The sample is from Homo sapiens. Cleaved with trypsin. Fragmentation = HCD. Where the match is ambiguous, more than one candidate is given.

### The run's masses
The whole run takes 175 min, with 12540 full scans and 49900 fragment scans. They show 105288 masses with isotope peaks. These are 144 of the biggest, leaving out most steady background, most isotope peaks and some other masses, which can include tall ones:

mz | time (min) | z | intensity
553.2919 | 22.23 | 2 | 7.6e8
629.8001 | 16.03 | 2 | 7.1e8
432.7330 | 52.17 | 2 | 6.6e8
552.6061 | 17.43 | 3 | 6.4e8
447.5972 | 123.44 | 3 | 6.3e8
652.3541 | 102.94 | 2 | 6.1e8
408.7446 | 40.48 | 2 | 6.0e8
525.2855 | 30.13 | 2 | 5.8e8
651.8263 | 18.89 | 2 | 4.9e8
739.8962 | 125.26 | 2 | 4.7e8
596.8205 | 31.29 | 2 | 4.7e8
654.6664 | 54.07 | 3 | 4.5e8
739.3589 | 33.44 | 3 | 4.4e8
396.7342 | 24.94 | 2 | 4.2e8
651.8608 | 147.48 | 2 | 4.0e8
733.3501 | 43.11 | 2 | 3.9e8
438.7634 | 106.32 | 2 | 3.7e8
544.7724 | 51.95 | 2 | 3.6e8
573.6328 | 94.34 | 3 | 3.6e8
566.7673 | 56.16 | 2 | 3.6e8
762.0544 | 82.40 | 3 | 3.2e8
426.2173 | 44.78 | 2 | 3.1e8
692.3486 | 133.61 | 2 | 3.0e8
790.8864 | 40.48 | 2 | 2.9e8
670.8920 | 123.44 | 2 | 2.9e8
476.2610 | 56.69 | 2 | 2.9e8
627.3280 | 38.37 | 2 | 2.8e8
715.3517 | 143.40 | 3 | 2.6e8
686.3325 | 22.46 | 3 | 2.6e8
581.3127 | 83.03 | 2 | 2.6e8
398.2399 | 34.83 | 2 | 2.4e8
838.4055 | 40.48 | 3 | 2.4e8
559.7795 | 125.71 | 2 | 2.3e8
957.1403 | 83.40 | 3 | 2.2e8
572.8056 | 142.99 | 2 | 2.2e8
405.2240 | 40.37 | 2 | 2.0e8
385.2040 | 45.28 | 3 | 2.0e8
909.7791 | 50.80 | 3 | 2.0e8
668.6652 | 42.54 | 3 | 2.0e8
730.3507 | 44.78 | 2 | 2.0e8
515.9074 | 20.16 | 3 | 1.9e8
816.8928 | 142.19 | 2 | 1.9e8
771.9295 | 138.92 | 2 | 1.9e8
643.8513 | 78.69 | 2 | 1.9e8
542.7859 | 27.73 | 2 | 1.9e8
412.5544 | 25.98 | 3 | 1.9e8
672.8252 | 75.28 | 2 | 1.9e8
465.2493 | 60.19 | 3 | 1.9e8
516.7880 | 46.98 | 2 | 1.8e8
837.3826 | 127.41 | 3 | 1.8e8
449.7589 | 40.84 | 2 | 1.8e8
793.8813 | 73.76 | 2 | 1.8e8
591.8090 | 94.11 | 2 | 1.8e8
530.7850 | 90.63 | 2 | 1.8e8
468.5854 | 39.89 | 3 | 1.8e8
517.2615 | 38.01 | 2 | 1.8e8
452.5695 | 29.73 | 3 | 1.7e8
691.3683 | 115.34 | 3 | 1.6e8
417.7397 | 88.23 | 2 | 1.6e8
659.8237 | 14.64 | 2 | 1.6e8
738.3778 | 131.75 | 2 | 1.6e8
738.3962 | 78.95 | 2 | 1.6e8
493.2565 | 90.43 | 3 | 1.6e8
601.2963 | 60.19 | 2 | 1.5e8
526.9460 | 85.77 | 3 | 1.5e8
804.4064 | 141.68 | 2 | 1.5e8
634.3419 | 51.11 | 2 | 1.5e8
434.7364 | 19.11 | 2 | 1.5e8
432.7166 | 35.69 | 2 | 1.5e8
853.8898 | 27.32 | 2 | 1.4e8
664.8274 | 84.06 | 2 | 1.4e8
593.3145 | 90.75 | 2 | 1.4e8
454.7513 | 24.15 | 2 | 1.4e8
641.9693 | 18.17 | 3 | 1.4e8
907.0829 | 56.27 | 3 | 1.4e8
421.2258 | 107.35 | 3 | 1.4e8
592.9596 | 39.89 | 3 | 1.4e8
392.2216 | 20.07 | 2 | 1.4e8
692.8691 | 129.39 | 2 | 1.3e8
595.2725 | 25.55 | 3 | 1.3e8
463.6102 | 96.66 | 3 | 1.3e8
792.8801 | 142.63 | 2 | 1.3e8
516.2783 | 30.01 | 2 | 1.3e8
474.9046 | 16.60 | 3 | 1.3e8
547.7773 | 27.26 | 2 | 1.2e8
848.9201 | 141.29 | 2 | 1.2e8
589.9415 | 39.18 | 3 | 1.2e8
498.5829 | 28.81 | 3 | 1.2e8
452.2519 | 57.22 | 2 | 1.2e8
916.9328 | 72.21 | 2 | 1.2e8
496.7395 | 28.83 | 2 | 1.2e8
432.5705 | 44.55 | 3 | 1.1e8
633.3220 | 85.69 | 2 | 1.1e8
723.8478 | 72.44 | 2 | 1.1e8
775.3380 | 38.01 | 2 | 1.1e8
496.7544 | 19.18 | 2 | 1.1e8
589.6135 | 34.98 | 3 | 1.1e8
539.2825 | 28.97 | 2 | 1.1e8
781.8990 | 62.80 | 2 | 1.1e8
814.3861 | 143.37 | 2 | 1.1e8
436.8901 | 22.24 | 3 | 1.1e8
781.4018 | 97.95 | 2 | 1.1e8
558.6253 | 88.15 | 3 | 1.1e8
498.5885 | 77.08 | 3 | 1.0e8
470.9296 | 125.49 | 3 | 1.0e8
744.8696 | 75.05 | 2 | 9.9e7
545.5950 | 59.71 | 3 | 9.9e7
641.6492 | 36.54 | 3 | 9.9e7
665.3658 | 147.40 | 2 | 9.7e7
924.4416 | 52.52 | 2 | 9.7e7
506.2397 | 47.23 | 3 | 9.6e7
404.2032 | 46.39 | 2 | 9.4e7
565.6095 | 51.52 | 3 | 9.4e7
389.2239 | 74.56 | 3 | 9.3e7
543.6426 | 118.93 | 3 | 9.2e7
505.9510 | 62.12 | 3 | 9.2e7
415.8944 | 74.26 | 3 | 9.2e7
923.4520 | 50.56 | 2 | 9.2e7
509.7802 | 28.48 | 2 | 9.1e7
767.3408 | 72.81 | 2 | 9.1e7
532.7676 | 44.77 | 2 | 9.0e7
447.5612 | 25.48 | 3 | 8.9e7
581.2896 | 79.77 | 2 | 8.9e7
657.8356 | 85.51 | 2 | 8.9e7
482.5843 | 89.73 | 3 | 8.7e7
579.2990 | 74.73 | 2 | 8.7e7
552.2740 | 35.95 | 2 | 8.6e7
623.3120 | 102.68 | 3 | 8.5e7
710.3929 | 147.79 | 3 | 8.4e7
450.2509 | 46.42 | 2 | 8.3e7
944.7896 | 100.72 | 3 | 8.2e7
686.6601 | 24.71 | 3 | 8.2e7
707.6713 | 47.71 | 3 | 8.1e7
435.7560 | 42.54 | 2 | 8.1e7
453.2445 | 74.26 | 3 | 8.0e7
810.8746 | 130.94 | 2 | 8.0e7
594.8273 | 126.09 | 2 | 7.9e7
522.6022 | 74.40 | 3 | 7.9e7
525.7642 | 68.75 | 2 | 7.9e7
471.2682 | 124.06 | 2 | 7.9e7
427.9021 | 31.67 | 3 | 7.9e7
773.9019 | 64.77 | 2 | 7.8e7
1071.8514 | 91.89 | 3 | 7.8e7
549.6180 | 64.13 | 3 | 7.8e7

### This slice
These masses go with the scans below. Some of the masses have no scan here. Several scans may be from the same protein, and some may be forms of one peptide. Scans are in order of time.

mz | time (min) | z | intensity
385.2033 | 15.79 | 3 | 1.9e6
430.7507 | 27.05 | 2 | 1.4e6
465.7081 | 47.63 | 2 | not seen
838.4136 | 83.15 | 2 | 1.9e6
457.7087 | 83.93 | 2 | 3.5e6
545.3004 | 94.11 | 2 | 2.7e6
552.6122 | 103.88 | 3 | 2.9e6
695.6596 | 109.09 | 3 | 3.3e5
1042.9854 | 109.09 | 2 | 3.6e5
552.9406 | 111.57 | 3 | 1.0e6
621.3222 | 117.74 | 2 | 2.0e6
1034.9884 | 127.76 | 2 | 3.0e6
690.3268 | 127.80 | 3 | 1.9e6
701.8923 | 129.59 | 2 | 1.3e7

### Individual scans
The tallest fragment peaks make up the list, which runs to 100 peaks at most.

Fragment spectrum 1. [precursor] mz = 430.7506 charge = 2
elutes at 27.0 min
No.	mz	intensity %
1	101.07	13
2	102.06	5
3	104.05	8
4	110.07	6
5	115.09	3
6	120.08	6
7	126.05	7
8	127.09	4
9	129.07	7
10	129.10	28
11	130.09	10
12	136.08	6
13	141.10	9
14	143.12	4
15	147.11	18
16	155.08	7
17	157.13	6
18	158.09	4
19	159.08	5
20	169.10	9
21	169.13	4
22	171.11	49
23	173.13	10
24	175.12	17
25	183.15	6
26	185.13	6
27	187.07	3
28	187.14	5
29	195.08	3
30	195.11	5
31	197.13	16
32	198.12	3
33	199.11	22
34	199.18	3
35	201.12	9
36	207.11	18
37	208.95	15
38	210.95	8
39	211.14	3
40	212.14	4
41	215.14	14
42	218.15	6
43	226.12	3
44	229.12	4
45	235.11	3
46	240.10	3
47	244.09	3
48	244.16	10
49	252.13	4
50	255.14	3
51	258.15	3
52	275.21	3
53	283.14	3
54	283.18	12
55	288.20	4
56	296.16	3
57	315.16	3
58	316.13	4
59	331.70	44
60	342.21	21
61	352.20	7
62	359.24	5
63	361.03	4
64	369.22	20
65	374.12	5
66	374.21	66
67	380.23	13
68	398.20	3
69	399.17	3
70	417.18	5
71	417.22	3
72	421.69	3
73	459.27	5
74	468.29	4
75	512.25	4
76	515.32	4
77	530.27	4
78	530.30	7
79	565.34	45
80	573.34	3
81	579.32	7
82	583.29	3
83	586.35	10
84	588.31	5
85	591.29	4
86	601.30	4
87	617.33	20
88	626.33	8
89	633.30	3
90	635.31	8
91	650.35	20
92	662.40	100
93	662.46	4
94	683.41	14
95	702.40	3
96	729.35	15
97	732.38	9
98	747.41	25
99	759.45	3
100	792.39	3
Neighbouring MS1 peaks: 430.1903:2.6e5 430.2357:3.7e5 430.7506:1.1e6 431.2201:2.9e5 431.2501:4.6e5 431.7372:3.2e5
Sequence: TPPPVPPR
Probability: 0.90
From: Disks large-associated protein 1 (DLGAP1, O14490) (or a close relative)
Identified fragments: 158.09 -> y(1)-NH3, 171.11 -> a(2), 175.12 -> y(1), 199.11 -> b(2), 255.14 -> y(2)-NH3, 283.18 -> y(5)++, 296.16 -> b(3), 331.70 -> y(6)++, 352.20 -> y(3)-NH3, 369.22 -> y(3), 380.23 -> y(7)++, 468.29 -> y(4), 565.34 -> y(5), 662.40 -> y(6), 759.45 -> y(7)

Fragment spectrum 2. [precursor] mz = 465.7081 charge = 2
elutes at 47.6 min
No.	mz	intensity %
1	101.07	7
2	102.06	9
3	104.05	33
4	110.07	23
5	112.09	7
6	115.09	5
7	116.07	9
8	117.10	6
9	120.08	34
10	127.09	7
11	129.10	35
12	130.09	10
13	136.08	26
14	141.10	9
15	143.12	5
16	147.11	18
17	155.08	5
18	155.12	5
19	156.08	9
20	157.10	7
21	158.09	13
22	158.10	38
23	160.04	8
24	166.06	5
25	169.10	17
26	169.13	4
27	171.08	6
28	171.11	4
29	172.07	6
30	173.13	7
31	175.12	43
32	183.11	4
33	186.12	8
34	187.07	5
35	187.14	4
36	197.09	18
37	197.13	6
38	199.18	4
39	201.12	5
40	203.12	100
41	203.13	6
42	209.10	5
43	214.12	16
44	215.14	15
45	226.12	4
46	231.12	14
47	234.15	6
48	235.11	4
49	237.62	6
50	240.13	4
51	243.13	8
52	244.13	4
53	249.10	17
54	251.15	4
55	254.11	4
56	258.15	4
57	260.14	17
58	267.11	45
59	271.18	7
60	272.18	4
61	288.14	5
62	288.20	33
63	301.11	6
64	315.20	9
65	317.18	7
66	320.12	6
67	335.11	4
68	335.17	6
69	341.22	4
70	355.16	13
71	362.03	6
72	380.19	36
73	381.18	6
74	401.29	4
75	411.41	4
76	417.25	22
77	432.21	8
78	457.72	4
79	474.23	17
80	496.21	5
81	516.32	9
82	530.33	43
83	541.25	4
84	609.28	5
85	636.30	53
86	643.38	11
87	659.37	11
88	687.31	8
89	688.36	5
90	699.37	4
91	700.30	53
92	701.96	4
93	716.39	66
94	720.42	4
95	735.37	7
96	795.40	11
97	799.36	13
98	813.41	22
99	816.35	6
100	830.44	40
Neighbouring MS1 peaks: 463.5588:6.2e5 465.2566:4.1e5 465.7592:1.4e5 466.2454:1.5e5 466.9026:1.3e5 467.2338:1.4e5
Sequence: MVGFDM[+15.9949]SK
Probability: 0.99
From: Sterol carrier protein 2 (SCP2, P22307)
Identified fragments: 104.05 -> immonium M, 120.08 -> immonium F, 129.10 -> y(1)-H2O, 130.09 -> y(1)-NH3, 147.11 -> y(1), 203.12 -> a(2), 231.12 -> b(2), 234.15 -> y(2), 260.14 -> a(3), 288.14 -> b(3), 317.18 -> y(3)-CH4SO, 320.12 -> int. GFD, 381.18 -> y(3), 432.21 -> y(4)-CH4SO, 496.21 -> y(4), 636.30 -> y(6)-CH4SO, 700.30 -> y(6), 735.37 -> y(7)-CH4SO, 799.36 -> y(7)

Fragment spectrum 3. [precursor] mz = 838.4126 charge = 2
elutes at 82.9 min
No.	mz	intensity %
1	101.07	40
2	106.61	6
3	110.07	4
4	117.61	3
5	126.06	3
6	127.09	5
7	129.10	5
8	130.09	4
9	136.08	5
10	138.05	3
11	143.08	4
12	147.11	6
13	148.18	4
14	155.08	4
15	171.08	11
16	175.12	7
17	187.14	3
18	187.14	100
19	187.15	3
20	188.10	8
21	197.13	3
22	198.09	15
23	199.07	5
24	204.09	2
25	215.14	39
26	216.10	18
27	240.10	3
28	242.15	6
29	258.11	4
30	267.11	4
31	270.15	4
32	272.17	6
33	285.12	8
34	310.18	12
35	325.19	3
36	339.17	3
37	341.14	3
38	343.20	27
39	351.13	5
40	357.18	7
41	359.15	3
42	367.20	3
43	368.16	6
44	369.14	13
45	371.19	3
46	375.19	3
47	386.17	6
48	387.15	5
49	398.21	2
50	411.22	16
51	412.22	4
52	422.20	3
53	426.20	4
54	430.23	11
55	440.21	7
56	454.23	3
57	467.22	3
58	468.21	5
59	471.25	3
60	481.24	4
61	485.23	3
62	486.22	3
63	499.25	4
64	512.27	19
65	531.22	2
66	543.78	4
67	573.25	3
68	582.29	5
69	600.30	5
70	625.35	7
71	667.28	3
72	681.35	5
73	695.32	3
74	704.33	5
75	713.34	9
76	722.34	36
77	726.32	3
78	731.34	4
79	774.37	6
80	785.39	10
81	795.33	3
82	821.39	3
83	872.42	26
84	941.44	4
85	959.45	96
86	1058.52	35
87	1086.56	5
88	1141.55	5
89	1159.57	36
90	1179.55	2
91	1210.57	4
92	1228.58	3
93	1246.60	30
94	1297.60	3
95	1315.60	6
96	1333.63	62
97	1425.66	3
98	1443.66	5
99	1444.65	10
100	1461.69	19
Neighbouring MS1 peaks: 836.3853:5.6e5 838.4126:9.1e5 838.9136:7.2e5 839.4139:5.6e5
Sequence: TIQSSTVSSC[+57.0215]ITTYK
Probability: 0.99
From: Disks large-associated protein 1 (DLGAP1, O14490)
Identified fragments: 101.07 -> immonium Q, 129.10 -> y(1)-H2O, 130.09 -> y(1)-NH3, 136.08 -> immonium Y, 147.11 -> y(1), 187.14 -> a(2), 188.10 -> int. QS-CO, 197.13 -> b(2)-H2O, 198.09 -> int. QS-H2O, 215.14 -> b(2), 216.10 -> int. QS, 242.15 -> int. IQ, 310.18 -> y(2), 325.19 -> b(3)-H2O, 343.20 -> b(3), 375.19 -> int. SSTV, 411.22 -> y(3), 412.22 -> b(4)-H2O, 430.23 -> b(4), 499.25 -> b(5)-H2O, 512.27 -> y(4), 600.30 -> b(6)-H2O, 625.35 -> y(5), 722.34 -> y(13)-H2O++, 731.34 -> y(13)++, 785.39 -> y(6), 872.42 -> y(7), 941.44 -> y(8)-H2O, 959.45 -> y(8), 1058.52 -> y(9), 1141.55 -> y(10)-H2O, 1159.57 -> y(10), 1228.58 -> y(11)-H2O, 1246.60 -> y(11), 1333.63 -> y(12), 1444.65 -> y(13)-NH3, 1461.69 -> y(13)

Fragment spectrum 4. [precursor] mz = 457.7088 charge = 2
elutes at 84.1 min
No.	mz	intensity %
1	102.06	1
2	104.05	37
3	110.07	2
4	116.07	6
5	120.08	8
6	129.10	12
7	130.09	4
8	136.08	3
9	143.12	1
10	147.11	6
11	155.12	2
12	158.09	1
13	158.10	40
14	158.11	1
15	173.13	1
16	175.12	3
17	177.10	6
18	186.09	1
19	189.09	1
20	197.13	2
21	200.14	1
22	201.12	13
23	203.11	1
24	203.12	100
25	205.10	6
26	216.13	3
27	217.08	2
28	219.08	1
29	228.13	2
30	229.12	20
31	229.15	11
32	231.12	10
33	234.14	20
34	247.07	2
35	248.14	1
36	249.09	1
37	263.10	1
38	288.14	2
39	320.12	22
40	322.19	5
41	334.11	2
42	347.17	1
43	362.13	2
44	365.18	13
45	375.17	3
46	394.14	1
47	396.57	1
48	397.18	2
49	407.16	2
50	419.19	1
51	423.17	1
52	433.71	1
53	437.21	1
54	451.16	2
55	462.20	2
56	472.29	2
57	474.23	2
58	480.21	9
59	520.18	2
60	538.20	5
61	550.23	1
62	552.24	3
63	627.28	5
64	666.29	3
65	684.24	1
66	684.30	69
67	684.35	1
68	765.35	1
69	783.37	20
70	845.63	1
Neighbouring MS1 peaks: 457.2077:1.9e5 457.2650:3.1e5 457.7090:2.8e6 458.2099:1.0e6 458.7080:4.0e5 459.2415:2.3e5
Relative to scan 2, the neutral mass is about 16.00 Da lighter. Shared peaks include scan 2's b(2), b(3), y(1) and y(2). Moved by the same mass: that scan's y(3) to 365.18, y(4) to 480.21, y(6) to 684.30, y(7) to 783.37.
Sequence: MVGFDMSK
Probability: 0.99
From: Sterol carrier protein 2 (SCP2, P22307)
Identified fragments: 104.05 -> immonium M, 120.08 -> immonium F, 129.10 -> y(1)-H2O, 130.09 -> y(1)-NH3, 147.11 -> y(1), 177.10 -> int. GF-CO, 203.12 -> a(2), 205.10 -> int. GF, 216.13 -> y(2)-H2O, 219.08 -> int. MS, 231.12 -> b(2), 234.14 -> y(2), 247.07 -> int. DM, 263.10 -> int. FD, 288.14 -> b(3), 320.12 -> int. GFD, 334.11 -> int. DMS, 347.17 -> y(3)-H2O, 365.18 -> y(3), 394.14 -> int. FDM, 419.19 -> int. VGFD, 451.16 -> int. GFDM, 462.20 -> y(4)-H2O, 480.21 -> y(4), 550.23 -> b(5), 627.28 -> y(5), 666.29 -> y(6)-H2O, 684.30 -> y(6), 765.35 -> y(7)-H2O, 783.37 -> y(7)

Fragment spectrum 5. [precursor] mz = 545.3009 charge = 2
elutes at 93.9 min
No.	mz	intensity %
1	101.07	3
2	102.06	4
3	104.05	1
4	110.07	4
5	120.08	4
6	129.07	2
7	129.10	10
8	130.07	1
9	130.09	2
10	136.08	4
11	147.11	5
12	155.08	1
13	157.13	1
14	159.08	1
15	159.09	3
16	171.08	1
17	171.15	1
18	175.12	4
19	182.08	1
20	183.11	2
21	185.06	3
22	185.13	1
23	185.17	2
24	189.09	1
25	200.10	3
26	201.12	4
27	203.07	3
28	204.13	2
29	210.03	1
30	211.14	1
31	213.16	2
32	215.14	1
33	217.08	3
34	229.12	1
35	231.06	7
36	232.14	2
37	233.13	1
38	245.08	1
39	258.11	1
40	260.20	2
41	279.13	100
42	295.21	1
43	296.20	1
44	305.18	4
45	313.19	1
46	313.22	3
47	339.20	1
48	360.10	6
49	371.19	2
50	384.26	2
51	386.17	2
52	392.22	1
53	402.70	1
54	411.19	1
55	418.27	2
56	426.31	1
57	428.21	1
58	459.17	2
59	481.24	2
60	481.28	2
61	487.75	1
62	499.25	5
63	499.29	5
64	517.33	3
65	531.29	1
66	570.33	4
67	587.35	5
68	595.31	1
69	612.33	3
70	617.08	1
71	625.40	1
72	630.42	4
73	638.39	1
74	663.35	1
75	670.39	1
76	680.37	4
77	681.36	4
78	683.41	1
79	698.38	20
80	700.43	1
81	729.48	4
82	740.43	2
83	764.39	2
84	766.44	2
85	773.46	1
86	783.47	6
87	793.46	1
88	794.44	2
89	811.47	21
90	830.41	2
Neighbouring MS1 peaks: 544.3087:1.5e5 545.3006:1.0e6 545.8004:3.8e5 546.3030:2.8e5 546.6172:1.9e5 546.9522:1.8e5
Sequence: KALADAQIPY
Probability: 0.99
From: Sterol carrier protein 2 (SCP2, P22307)
Identified fragments: 101.07 -> immonium Q, 136.08 -> immonium Y, 157.13 -> int. AL-CO, 182.08 -> y(1), 183.11 -> b(2)-NH3, 185.13 -> int. AL, 200.10 -> int. AQ, 211.14 -> int. IP, 258.11 -> int. ADA, 279.13 -> y(2), 295.21 -> b(3)-H2O, 296.20 -> b(3)-NH3, 313.19 -> int. AQI, 313.22 -> b(3), 339.20 -> int. QIP, 371.19 -> int. ALAD, 384.26 -> b(4), 386.17 -> int. ADAQ, 392.22 -> y(3), 428.21 -> int. DAQI, 481.28 -> b(5)-H2O, 499.29 -> b(5), 570.33 -> b(6), 670.39 -> a(7), 680.37 -> b(7)-H2O, 681.36 -> b(7)-NH3, 698.38 -> b(7), 783.47 -> a(8), 793.46 -> b(8)-H2O, 794.44 -> b(8)-NH3, 811.47 -> b(8)

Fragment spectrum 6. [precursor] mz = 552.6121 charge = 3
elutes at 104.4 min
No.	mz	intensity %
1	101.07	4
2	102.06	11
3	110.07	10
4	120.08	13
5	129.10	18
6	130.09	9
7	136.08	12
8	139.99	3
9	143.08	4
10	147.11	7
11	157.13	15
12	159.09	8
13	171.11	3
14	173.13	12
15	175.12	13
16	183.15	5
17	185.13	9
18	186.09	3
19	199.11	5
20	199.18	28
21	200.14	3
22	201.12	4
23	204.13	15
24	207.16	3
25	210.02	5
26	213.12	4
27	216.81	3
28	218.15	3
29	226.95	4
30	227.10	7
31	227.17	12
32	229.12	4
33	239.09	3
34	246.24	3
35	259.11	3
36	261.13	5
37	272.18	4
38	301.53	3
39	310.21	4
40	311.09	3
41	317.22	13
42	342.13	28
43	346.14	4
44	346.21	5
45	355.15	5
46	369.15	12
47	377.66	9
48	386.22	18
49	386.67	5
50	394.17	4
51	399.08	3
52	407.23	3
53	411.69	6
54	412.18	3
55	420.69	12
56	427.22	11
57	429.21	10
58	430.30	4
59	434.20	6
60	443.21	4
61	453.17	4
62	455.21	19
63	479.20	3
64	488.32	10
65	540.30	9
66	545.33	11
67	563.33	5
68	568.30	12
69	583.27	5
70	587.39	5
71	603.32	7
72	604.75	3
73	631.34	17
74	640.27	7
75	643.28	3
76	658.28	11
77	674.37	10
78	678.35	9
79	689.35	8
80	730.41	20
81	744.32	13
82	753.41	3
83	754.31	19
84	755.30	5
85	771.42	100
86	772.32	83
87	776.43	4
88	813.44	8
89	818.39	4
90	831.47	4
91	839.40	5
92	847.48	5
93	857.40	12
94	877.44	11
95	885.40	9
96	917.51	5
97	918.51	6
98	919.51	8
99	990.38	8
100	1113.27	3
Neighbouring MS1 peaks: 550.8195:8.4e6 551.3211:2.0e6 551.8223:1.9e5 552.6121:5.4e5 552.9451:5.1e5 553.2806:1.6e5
Sequence: EERENNLPEDILGK
Probability: 0.99
From: Disks large-associated protein 1 (DLGAP1, O14490)
Identified fragments: 102.06 -> a(1), 129.10 -> y(1)-H2O, 130.09 -> y(1)-NH3, 147.11 -> y(1), 204.13 -> y(2), 317.22 -> y(3), 342.13 -> int. PED, 377.66 -> b(6)-H2O++, 386.22 -> y(7)++, 386.67 -> b(6)++, 430.30 -> y(4), 434.20 -> b(7)-H2O++, 443.21 -> b(7)++, 455.21 -> int. LPED, 545.33 -> y(5), 568.30 -> int. PEDIL, 640.27 -> b(5)-H2O, 658.28 -> b(5), 674.37 -> y(6), 744.32 -> a(6), 753.41 -> y(7)-H2O, 754.31 -> b(6)-H2O, 755.30 -> b(6)-NH3, 771.42 -> y(7), 772.32 -> b(6), 857.40 -> a(7), 885.40 -> b(7)

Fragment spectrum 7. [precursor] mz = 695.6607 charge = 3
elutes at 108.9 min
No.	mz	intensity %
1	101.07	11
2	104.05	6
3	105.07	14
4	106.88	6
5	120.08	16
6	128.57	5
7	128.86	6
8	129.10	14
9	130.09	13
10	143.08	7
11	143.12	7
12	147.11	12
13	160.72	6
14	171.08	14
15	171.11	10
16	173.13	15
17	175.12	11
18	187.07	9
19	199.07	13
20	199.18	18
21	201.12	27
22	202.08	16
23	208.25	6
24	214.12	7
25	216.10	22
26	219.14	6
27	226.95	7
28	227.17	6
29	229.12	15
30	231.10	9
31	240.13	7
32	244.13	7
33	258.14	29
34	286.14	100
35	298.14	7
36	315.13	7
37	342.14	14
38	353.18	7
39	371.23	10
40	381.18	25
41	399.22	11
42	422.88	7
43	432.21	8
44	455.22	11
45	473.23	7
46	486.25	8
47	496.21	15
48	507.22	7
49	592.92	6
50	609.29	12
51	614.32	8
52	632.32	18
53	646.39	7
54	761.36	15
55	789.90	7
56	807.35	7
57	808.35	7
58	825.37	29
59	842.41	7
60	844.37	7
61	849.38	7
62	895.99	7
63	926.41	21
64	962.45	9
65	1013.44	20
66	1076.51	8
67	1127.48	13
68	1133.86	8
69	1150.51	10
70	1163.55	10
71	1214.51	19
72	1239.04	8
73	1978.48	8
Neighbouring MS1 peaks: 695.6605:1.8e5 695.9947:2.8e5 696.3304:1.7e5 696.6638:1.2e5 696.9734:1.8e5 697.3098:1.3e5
Sequence: GDIISQSGLSNSTESLDSM[+15.9949]K
Probability: 0.99
From: Disks large-associated protein 1 (DLGAP1, O14490)
Identified fragments: 101.07 -> immonium Q, 104.05 -> immonium M, 129.10 -> y(1)-H2O, 130.09 -> y(1)-NH3, 143.12 -> int. GL-CO, 147.11 -> y(1), 171.11 -> int. GL, 173.13 -> int. IS-CO, 199.18 -> int. II-CO, 201.12 -> int. IS, 202.08 -> int. SN, 216.10 -> int. SQ, 227.17 -> int. II, 229.12 -> int. DI, 231.10 -> int. TE, 258.14 -> a(3), 286.14 -> b(3), 371.23 -> a(4), 381.18 -> y(3), 399.22 -> b(4), 432.21 -> y(4)-CH4SO, 486.25 -> b(5), 496.21 -> y(4), 507.22 -> y(9)++, 609.29 -> y(5), 614.32 -> b(6), 632.32 -> y(6)-CH4SO, 761.36 -> y(7)-CH4SO, 807.35 -> y(7)-H2O, 808.35 -> y(7)-NH3, 825.37 -> y(7), 926.41 -> y(8), 1013.44 -> y(9), 1127.48 -> y(10), 1150.51 -> y(11)-CH4SO, 1214.51 -> y(11)

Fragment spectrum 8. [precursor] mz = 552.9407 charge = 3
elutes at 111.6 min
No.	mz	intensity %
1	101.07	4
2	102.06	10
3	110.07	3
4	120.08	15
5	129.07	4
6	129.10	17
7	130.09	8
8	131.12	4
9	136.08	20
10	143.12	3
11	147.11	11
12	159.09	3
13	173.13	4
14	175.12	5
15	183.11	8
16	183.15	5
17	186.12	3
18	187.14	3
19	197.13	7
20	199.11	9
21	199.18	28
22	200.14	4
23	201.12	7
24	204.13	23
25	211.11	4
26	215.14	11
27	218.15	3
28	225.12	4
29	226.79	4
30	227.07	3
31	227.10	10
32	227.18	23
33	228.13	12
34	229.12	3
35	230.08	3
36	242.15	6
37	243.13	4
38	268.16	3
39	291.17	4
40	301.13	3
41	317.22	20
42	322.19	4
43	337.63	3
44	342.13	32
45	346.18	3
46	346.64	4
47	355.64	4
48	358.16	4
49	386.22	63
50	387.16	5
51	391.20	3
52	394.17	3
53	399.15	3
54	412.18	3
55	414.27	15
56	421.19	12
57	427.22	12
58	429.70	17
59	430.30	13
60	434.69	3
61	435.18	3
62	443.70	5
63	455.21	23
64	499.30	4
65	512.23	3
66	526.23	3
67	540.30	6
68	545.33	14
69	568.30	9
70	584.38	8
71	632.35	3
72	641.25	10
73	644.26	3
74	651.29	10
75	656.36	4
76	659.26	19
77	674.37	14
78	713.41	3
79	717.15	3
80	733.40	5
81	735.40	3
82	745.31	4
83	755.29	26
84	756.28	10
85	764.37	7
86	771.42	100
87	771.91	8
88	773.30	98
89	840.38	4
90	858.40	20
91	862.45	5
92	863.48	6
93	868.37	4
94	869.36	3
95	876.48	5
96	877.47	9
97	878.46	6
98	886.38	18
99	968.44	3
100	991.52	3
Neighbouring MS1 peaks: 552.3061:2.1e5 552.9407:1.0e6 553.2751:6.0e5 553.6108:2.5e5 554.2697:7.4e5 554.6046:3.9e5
Against scan 6, this peptide measures about 0.99 Da heavier. Recurring here: that scan's y(1), y(2), y(3), y(4), y(5), y(6), y(7) and y(7)++. Shifted by that mass, divided by the ion's charge: that scan's b(5) to 659.26, b(6) to 773.30, b(6)++ to 387.16, b(7) to 886.38, b(7)++ to 443.70.
Sequence: EEREN[+0.9840]NLPEDILGK
Probability: 0.98
From: Disks large-associated protein 1 (DLGAP1, O14490)
Identified fragments: 102.06 -> a(1), 129.10 -> y(1)-H2O, 130.09 -> y(1)-NH3, 147.11 -> y(1), 186.12 -> y(2)-H2O, 199.11 -> int. PE-CO, 199.18 -> int. IL-CO, 200.14 -> int. NL-CO, 201.12 -> int. DI-CO, 204.13 -> y(2), 227.10 -> int. PE, 227.18 -> int. IL, 228.13 -> int. NL, 229.12 -> int. DI, 230.08 -> int. N[+0.9840]N, 317.22 -> y(3), 342.13 -> int. PED, 358.16 -> int. EDI, 386.22 -> y(7)++, 387.16 -> b(6)++, 430.30 -> y(4), 434.69 -> b(7)-H2O++, 435.18 -> b(7)-NH3++, 443.70 -> b(7)++, 455.21 -> int. LPED, 526.23 -> b(4)-H2O, 545.33 -> y(5), 568.30 -> int. PEDIL, 641.25 -> b(5)-H2O, 656.36 -> y(6)-H2O, 659.26 -> b(5), 674.37 -> y(6), 745.31 -> a(6), 755.29 -> b(6)-H2O, 756.28 -> b(6)-NH3, 771.42 -> y(7), 773.30 -> b(6), 858.40 -> a(7), 868.37 -> b(7)-H2O, 869.36 -> b(7)-NH3, 886.38 -> b(7)

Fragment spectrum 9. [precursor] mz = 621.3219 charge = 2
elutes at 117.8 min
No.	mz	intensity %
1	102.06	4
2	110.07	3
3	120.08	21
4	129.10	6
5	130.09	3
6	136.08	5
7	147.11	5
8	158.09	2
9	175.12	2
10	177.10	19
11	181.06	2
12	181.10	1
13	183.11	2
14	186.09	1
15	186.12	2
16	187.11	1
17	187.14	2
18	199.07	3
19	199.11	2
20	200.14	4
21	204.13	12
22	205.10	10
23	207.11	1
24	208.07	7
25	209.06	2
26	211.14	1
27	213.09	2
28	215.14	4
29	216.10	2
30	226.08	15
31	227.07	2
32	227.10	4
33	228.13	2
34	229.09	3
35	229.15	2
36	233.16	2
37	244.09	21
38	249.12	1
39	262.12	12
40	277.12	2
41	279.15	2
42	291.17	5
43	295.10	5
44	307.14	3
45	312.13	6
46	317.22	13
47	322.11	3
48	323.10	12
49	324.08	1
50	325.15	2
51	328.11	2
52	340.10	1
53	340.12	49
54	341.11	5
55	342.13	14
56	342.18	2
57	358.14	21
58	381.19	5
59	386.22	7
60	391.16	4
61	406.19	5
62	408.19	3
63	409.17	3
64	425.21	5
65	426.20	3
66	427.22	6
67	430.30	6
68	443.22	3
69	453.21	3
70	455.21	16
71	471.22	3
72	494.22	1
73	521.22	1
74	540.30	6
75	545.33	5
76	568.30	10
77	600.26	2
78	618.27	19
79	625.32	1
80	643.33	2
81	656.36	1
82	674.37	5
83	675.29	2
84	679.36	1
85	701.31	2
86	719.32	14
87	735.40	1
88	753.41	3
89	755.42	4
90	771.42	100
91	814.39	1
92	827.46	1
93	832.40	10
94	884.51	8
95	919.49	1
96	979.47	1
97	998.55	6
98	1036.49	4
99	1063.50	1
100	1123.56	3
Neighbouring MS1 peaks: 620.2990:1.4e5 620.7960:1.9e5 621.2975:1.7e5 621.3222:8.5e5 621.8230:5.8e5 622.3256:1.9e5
Relative to scan 6, the neutral mass is about 414.19 Da lighter. Recurring here: that scan's y(1), y(2), y(3), y(4), y(5), y(6), y(7) and y(7)++. Shifted by that mass: scan 6's b(5) to 244.09 (b(2) here), b(6) to 358.14 (b(3) here), b(7) to 471.22 (b(4) here).
Sequence: ENNLPEDILGK
Probability: 0.99
From: Disks large-associated protein 1 (DLGAP1, O14490)
Identified fragments: 102.06 -> a(1), 129.10 -> y(1)-H2O, 130.09 -> y(1)-NH3, 147.11 -> y(1), 186.12 -> y(2)-H2O, 187.11 -> y(2)-NH3, 199.11 -> int. PE-CO, 200.14 -> int. NL-CO, 204.13 -> y(2), 211.14 -> int. LP, 216.10 -> a(2), 226.08 -> b(2)-H2O, 227.07 -> b(2)-NH3, 227.10 -> int. PE, 228.13 -> int. NL, 229.09 -> int. NN, 244.09 -> b(2), 317.22 -> y(3), 340.12 -> b(3)-H2O, 341.11 -> b(3)-NH3, 342.13 -> int. PED, 342.18 -> int. NNL, 358.14 -> b(3), 386.22 -> y(7)++, 430.30 -> y(4), 443.22 -> a(4), 453.21 -> b(4)-H2O, 455.21 -> int. LPED, 471.22 -> b(4), 545.33 -> y(5), 568.30 -> int. PEDIL, 625.32 -> int. PEDILG, 656.36 -> y(6)-H2O, 674.37 -> y(6), 753.41 -> y(7)-H2O, 771.42 -> y(7), 884.51 -> y(8), 998.55 -> y(9)

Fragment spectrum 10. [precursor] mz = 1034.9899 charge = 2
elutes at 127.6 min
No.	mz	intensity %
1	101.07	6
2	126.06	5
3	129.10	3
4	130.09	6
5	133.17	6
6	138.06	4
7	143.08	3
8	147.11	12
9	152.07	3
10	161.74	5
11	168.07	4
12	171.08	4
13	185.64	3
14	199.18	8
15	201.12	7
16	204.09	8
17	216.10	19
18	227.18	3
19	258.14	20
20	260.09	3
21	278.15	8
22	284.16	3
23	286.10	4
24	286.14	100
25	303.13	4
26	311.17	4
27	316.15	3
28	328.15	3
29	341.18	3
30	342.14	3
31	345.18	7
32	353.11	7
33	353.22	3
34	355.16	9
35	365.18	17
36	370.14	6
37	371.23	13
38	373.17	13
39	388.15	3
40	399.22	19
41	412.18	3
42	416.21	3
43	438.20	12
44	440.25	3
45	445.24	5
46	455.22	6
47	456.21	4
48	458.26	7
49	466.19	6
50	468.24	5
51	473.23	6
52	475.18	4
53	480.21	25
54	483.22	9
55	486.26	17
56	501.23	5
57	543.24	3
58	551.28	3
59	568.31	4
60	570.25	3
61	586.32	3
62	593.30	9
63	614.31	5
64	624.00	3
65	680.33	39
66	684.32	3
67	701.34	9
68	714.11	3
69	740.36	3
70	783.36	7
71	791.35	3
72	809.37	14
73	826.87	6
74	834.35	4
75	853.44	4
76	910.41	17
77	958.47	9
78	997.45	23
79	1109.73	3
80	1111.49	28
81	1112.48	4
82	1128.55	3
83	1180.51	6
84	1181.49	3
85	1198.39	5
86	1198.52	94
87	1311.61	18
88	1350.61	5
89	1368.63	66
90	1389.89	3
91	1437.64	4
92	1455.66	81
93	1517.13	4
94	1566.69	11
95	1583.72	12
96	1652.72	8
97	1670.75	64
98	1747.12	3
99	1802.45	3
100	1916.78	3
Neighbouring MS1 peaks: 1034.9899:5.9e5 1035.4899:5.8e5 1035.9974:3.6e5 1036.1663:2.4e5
Relative to scan 7, this peptide measures about 16.00 Da lighter. The peaks in common include scan 7's b(3), b(4), b(5), b(6) and y(1). Moved by the same mass: scan 7's y(3) to 365.18, y(4) to 480.21, y(5) to 593.30, y(7) to 809.37, y(8) to 910.41.
Sequence: GDIISQSGLSNSTESLDSMK
Probability: 0.99
From: Disks large-associated protein 1 (DLGAP1, O14490)
Identified fragments: 101.07 -> immonium Q, 129.10 -> y(1)-H2O, 130.09 -> y(1)-NH3, 147.11 -> y(1), 199.18 -> int. II-CO, 201.12 -> int. IS, 216.10 -> int. SQ, 227.18 -> int. II, 258.14 -> a(3), 278.15 -> y(2), 286.14 -> b(3), 303.13 -> int. SQS, 316.15 -> int. SLD, 345.18 -> int. SGLS, 365.18 -> y(3), 371.23 -> a(4), 399.22 -> b(4), 416.21 -> int. ISQS, 458.26 -> a(5), 468.24 -> b(5)-H2O, 480.21 -> y(4), 486.26 -> b(5), 586.32 -> a(6), 593.30 -> y(5), 614.31 -> b(6), 680.33 -> y(6), 684.32 -> b(7)-NH3, 701.34 -> b(7), 740.36 -> b(8)-H2O, 783.36 -> y(15)-H2O++, 791.35 -> y(7)-H2O, 809.37 -> y(7), 826.87 -> y(16)-H2O++, 853.44 -> b(9)-H2O, 910.41 -> y(8), 997.45 -> y(9), 1111.49 -> y(10), 1180.51 -> y(11)-H2O, 1181.49 -> y(11)-NH3, 1198.52 -> y(11), 1311.61 -> y(12), 1350.61 -> y(13)-H2O, 1368.63 -> y(13), 1437.64 -> y(14)-H2O, 1455.66 -> y(14), 1566.69 -> y(15)-NH3, 1583.72 -> y(15), 1670.75 -> y(16)

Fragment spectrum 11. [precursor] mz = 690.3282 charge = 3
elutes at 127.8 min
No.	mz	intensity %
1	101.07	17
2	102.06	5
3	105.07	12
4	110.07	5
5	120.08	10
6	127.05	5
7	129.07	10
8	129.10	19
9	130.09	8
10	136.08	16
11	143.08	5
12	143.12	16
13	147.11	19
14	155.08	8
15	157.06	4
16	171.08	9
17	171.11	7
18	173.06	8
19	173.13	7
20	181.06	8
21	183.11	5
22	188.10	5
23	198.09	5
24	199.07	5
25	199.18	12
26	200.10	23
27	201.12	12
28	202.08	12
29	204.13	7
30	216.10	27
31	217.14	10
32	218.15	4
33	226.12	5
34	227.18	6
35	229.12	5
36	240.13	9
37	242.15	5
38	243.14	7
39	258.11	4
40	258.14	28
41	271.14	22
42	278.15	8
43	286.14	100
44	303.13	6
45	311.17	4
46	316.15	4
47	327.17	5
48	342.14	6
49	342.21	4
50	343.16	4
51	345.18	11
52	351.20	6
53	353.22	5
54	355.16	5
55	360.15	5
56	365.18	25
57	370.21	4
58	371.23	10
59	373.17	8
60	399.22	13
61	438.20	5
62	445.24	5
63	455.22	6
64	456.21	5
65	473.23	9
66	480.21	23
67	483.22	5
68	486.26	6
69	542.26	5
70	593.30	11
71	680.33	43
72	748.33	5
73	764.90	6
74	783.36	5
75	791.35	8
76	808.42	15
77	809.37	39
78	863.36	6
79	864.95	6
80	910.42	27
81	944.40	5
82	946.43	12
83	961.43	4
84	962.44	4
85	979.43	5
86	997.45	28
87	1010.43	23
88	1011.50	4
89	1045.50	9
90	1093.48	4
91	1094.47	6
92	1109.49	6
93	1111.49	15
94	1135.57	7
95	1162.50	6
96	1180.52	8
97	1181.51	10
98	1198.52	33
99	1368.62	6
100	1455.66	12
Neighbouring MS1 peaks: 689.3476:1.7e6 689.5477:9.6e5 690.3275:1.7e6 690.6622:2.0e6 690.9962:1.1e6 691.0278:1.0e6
The same neutral mass as scan 10, in a different charge state and at about the same time. The peaks in common include that scan's y(6), y(7), y(8), y(9), y(10), y(11), y(13) and y(14).
Sequence: GDIISQSGLSNSTESLDSMK
Probability: 0.99
From: Disks large-associated protein 1 (DLGAP1, O14490)
Identified fragments: 101.07 -> immonium Q, 102.06 -> immonium E, 129.10 -> y(1)-H2O, 130.09 -> y(1)-NH3, 143.12 -> int. GL-CO, 147.11 -> y(1), 171.11 -> int. GL, 173.06 -> b(2), 173.13 -> int. IS-CO, 183.11 -> int. IS-H2O, 188.10 -> int. SQ-CO, 198.09 -> int. SQ-H2O, 199.18 -> int. II-CO, 201.12 -> int. IS, 202.08 -> int. SN, 216.10 -> int. SQ, 227.18 -> int. II, 229.12 -> int. DI, 258.14 -> a(3), 278.15 -> y(2), 286.14 -> b(3), 303.13 -> int. SQS, 316.15 -> int. SLD, 345.18 -> int. SGLS, 360.15 -> int. SQSG, 365.18 -> y(3), 371.23 -> a(4), 399.22 -> b(4), 480.21 -> y(4), 486.26 -> b(5), 593.30 -> y(5), 680.33 -> y(6), 783.36 -> y(15)-H2O++, 791.35 -> y(7)-H2O, 809.37 -> y(7), 910.42 -> y(8), 979.43 -> y(9)-H2O, 997.45 -> y(9), 1093.48 -> y(10)-H2O, 1094.47 -> y(10)-NH3, 1111.49 -> y(10), 1181.51 -> y(11)-NH3, 1198.52 -> y(11), 1368.62 -> y(13), 1455.66 -> y(14)

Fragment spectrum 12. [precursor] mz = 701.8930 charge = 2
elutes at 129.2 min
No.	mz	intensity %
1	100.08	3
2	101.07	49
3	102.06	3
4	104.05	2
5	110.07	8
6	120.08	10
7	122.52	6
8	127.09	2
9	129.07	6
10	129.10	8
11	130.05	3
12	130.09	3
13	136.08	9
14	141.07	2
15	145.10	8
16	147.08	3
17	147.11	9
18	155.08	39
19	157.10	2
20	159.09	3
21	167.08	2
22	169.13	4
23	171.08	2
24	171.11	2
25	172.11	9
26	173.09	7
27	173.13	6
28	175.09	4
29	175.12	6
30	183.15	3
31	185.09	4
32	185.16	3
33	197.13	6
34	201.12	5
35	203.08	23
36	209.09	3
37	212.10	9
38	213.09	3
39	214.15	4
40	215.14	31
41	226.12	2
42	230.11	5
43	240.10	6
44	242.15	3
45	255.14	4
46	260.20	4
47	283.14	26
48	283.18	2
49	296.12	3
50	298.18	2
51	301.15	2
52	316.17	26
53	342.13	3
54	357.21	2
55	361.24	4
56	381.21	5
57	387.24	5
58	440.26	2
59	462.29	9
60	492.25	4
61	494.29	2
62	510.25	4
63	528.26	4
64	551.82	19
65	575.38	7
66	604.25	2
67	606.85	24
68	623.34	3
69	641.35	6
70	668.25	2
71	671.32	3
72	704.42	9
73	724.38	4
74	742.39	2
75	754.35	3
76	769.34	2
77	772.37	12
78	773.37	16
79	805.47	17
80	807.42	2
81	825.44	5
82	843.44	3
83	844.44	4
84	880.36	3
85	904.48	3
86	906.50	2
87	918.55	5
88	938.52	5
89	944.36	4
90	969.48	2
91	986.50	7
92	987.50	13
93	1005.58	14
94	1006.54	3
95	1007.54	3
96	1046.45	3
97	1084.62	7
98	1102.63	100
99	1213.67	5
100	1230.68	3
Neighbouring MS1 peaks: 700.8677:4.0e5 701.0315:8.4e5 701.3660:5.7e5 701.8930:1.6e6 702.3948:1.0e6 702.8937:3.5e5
Sequence: ATQPSLTELTTLK
Probability: 0.99
From: Disks large-associated protein 1 (DLGAP1, O14490)
Identified fragments: 101.07 -> immonium Q, 102.06 -> immonium E, 129.10 -> y(1)-H2O, 130.09 -> y(1)-NH3, 145.10 -> a(2), 147.11 -> y(1), 155.08 -> b(2)-H2O, 157.10 -> int. PS-CO, 167.08 -> int. PS-H2O, 173.09 -> b(2), 173.13 -> int. SL-CO, 185.09 -> int. PS, 197.13 -> int. LT-H2O, 201.12 -> int. SL, 212.10 -> int. TQ-H2O, 215.14 -> int. LT, 226.12 -> int. QP, 230.11 -> int. TQ, 260.20 -> y(2), 283.14 -> b(3)-H2O, 298.18 -> int. PSL, 301.15 -> b(3), 361.24 -> y(3), 462.29 -> y(4), 494.29 -> y(9)-H2O++, 528.26 -> int. PSLTE, 551.82 -> y(10)++, 575.38 -> y(5), 606.85 -> y(11)-H2O++, 641.35 -> int. PSLTEL, 704.42 -> y(6), 805.47 -> y(7), 918.55 -> y(8), 1005.58 -> y(9), 1084.62 -> y(10)-H2O, 1102.63 -> y(10), 1213.67 -> y(11)-NH3

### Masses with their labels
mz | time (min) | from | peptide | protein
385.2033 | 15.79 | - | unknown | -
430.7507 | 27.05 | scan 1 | TPPPVPPR | DLGAP1 (or a close relative)
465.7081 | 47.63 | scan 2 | MVGFDM[+15.9949]SK | SCP2
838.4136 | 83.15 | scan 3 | TIQSSTVSSC[+57.0215]ITTYK | DLGAP1
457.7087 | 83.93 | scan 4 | MVGFDMSK | SCP2
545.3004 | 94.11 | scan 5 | KALADAQIPY | SCP2
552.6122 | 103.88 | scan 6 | EERENNLPEDILGK | DLGAP1
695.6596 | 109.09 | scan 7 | GDIISQSGLSNSTESLDSM[+15.9949]K | DLGAP1
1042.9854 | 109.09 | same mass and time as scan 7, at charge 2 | GDIISQSGLSNSTESLDSM[+15.9949]K | DLGAP1
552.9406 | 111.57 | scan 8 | EEREN[+0.9840]NLPEDILGK | DLGAP1
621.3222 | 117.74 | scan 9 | ENNLPEDILGK | DLGAP1
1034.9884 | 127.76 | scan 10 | GDIISQSGLSNSTESLDSMK | DLGAP1
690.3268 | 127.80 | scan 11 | GDIISQSGLSNSTESLDSMK | DLGAP1
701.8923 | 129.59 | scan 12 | ATQPSLTELTTLK | DLGAP1

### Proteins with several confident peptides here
- Scans 1, 3, 6, 7, 8, 9, 10, 11 and 12: 6 peptides of Disks large-associated protein 1 (DLGAP1, O14490). These scans cover residues 379-391, 525-539, 541-548, 578-597 and 817-830 of its 977 residues. 1 of the peptides could also come from a close relative.
- Scans 2, 4 and 5: 2 peptides of Sterol carrier protein 2 (SCP2, P22307). These scans cover residues 45-54 and 275-282 of its 547 residues.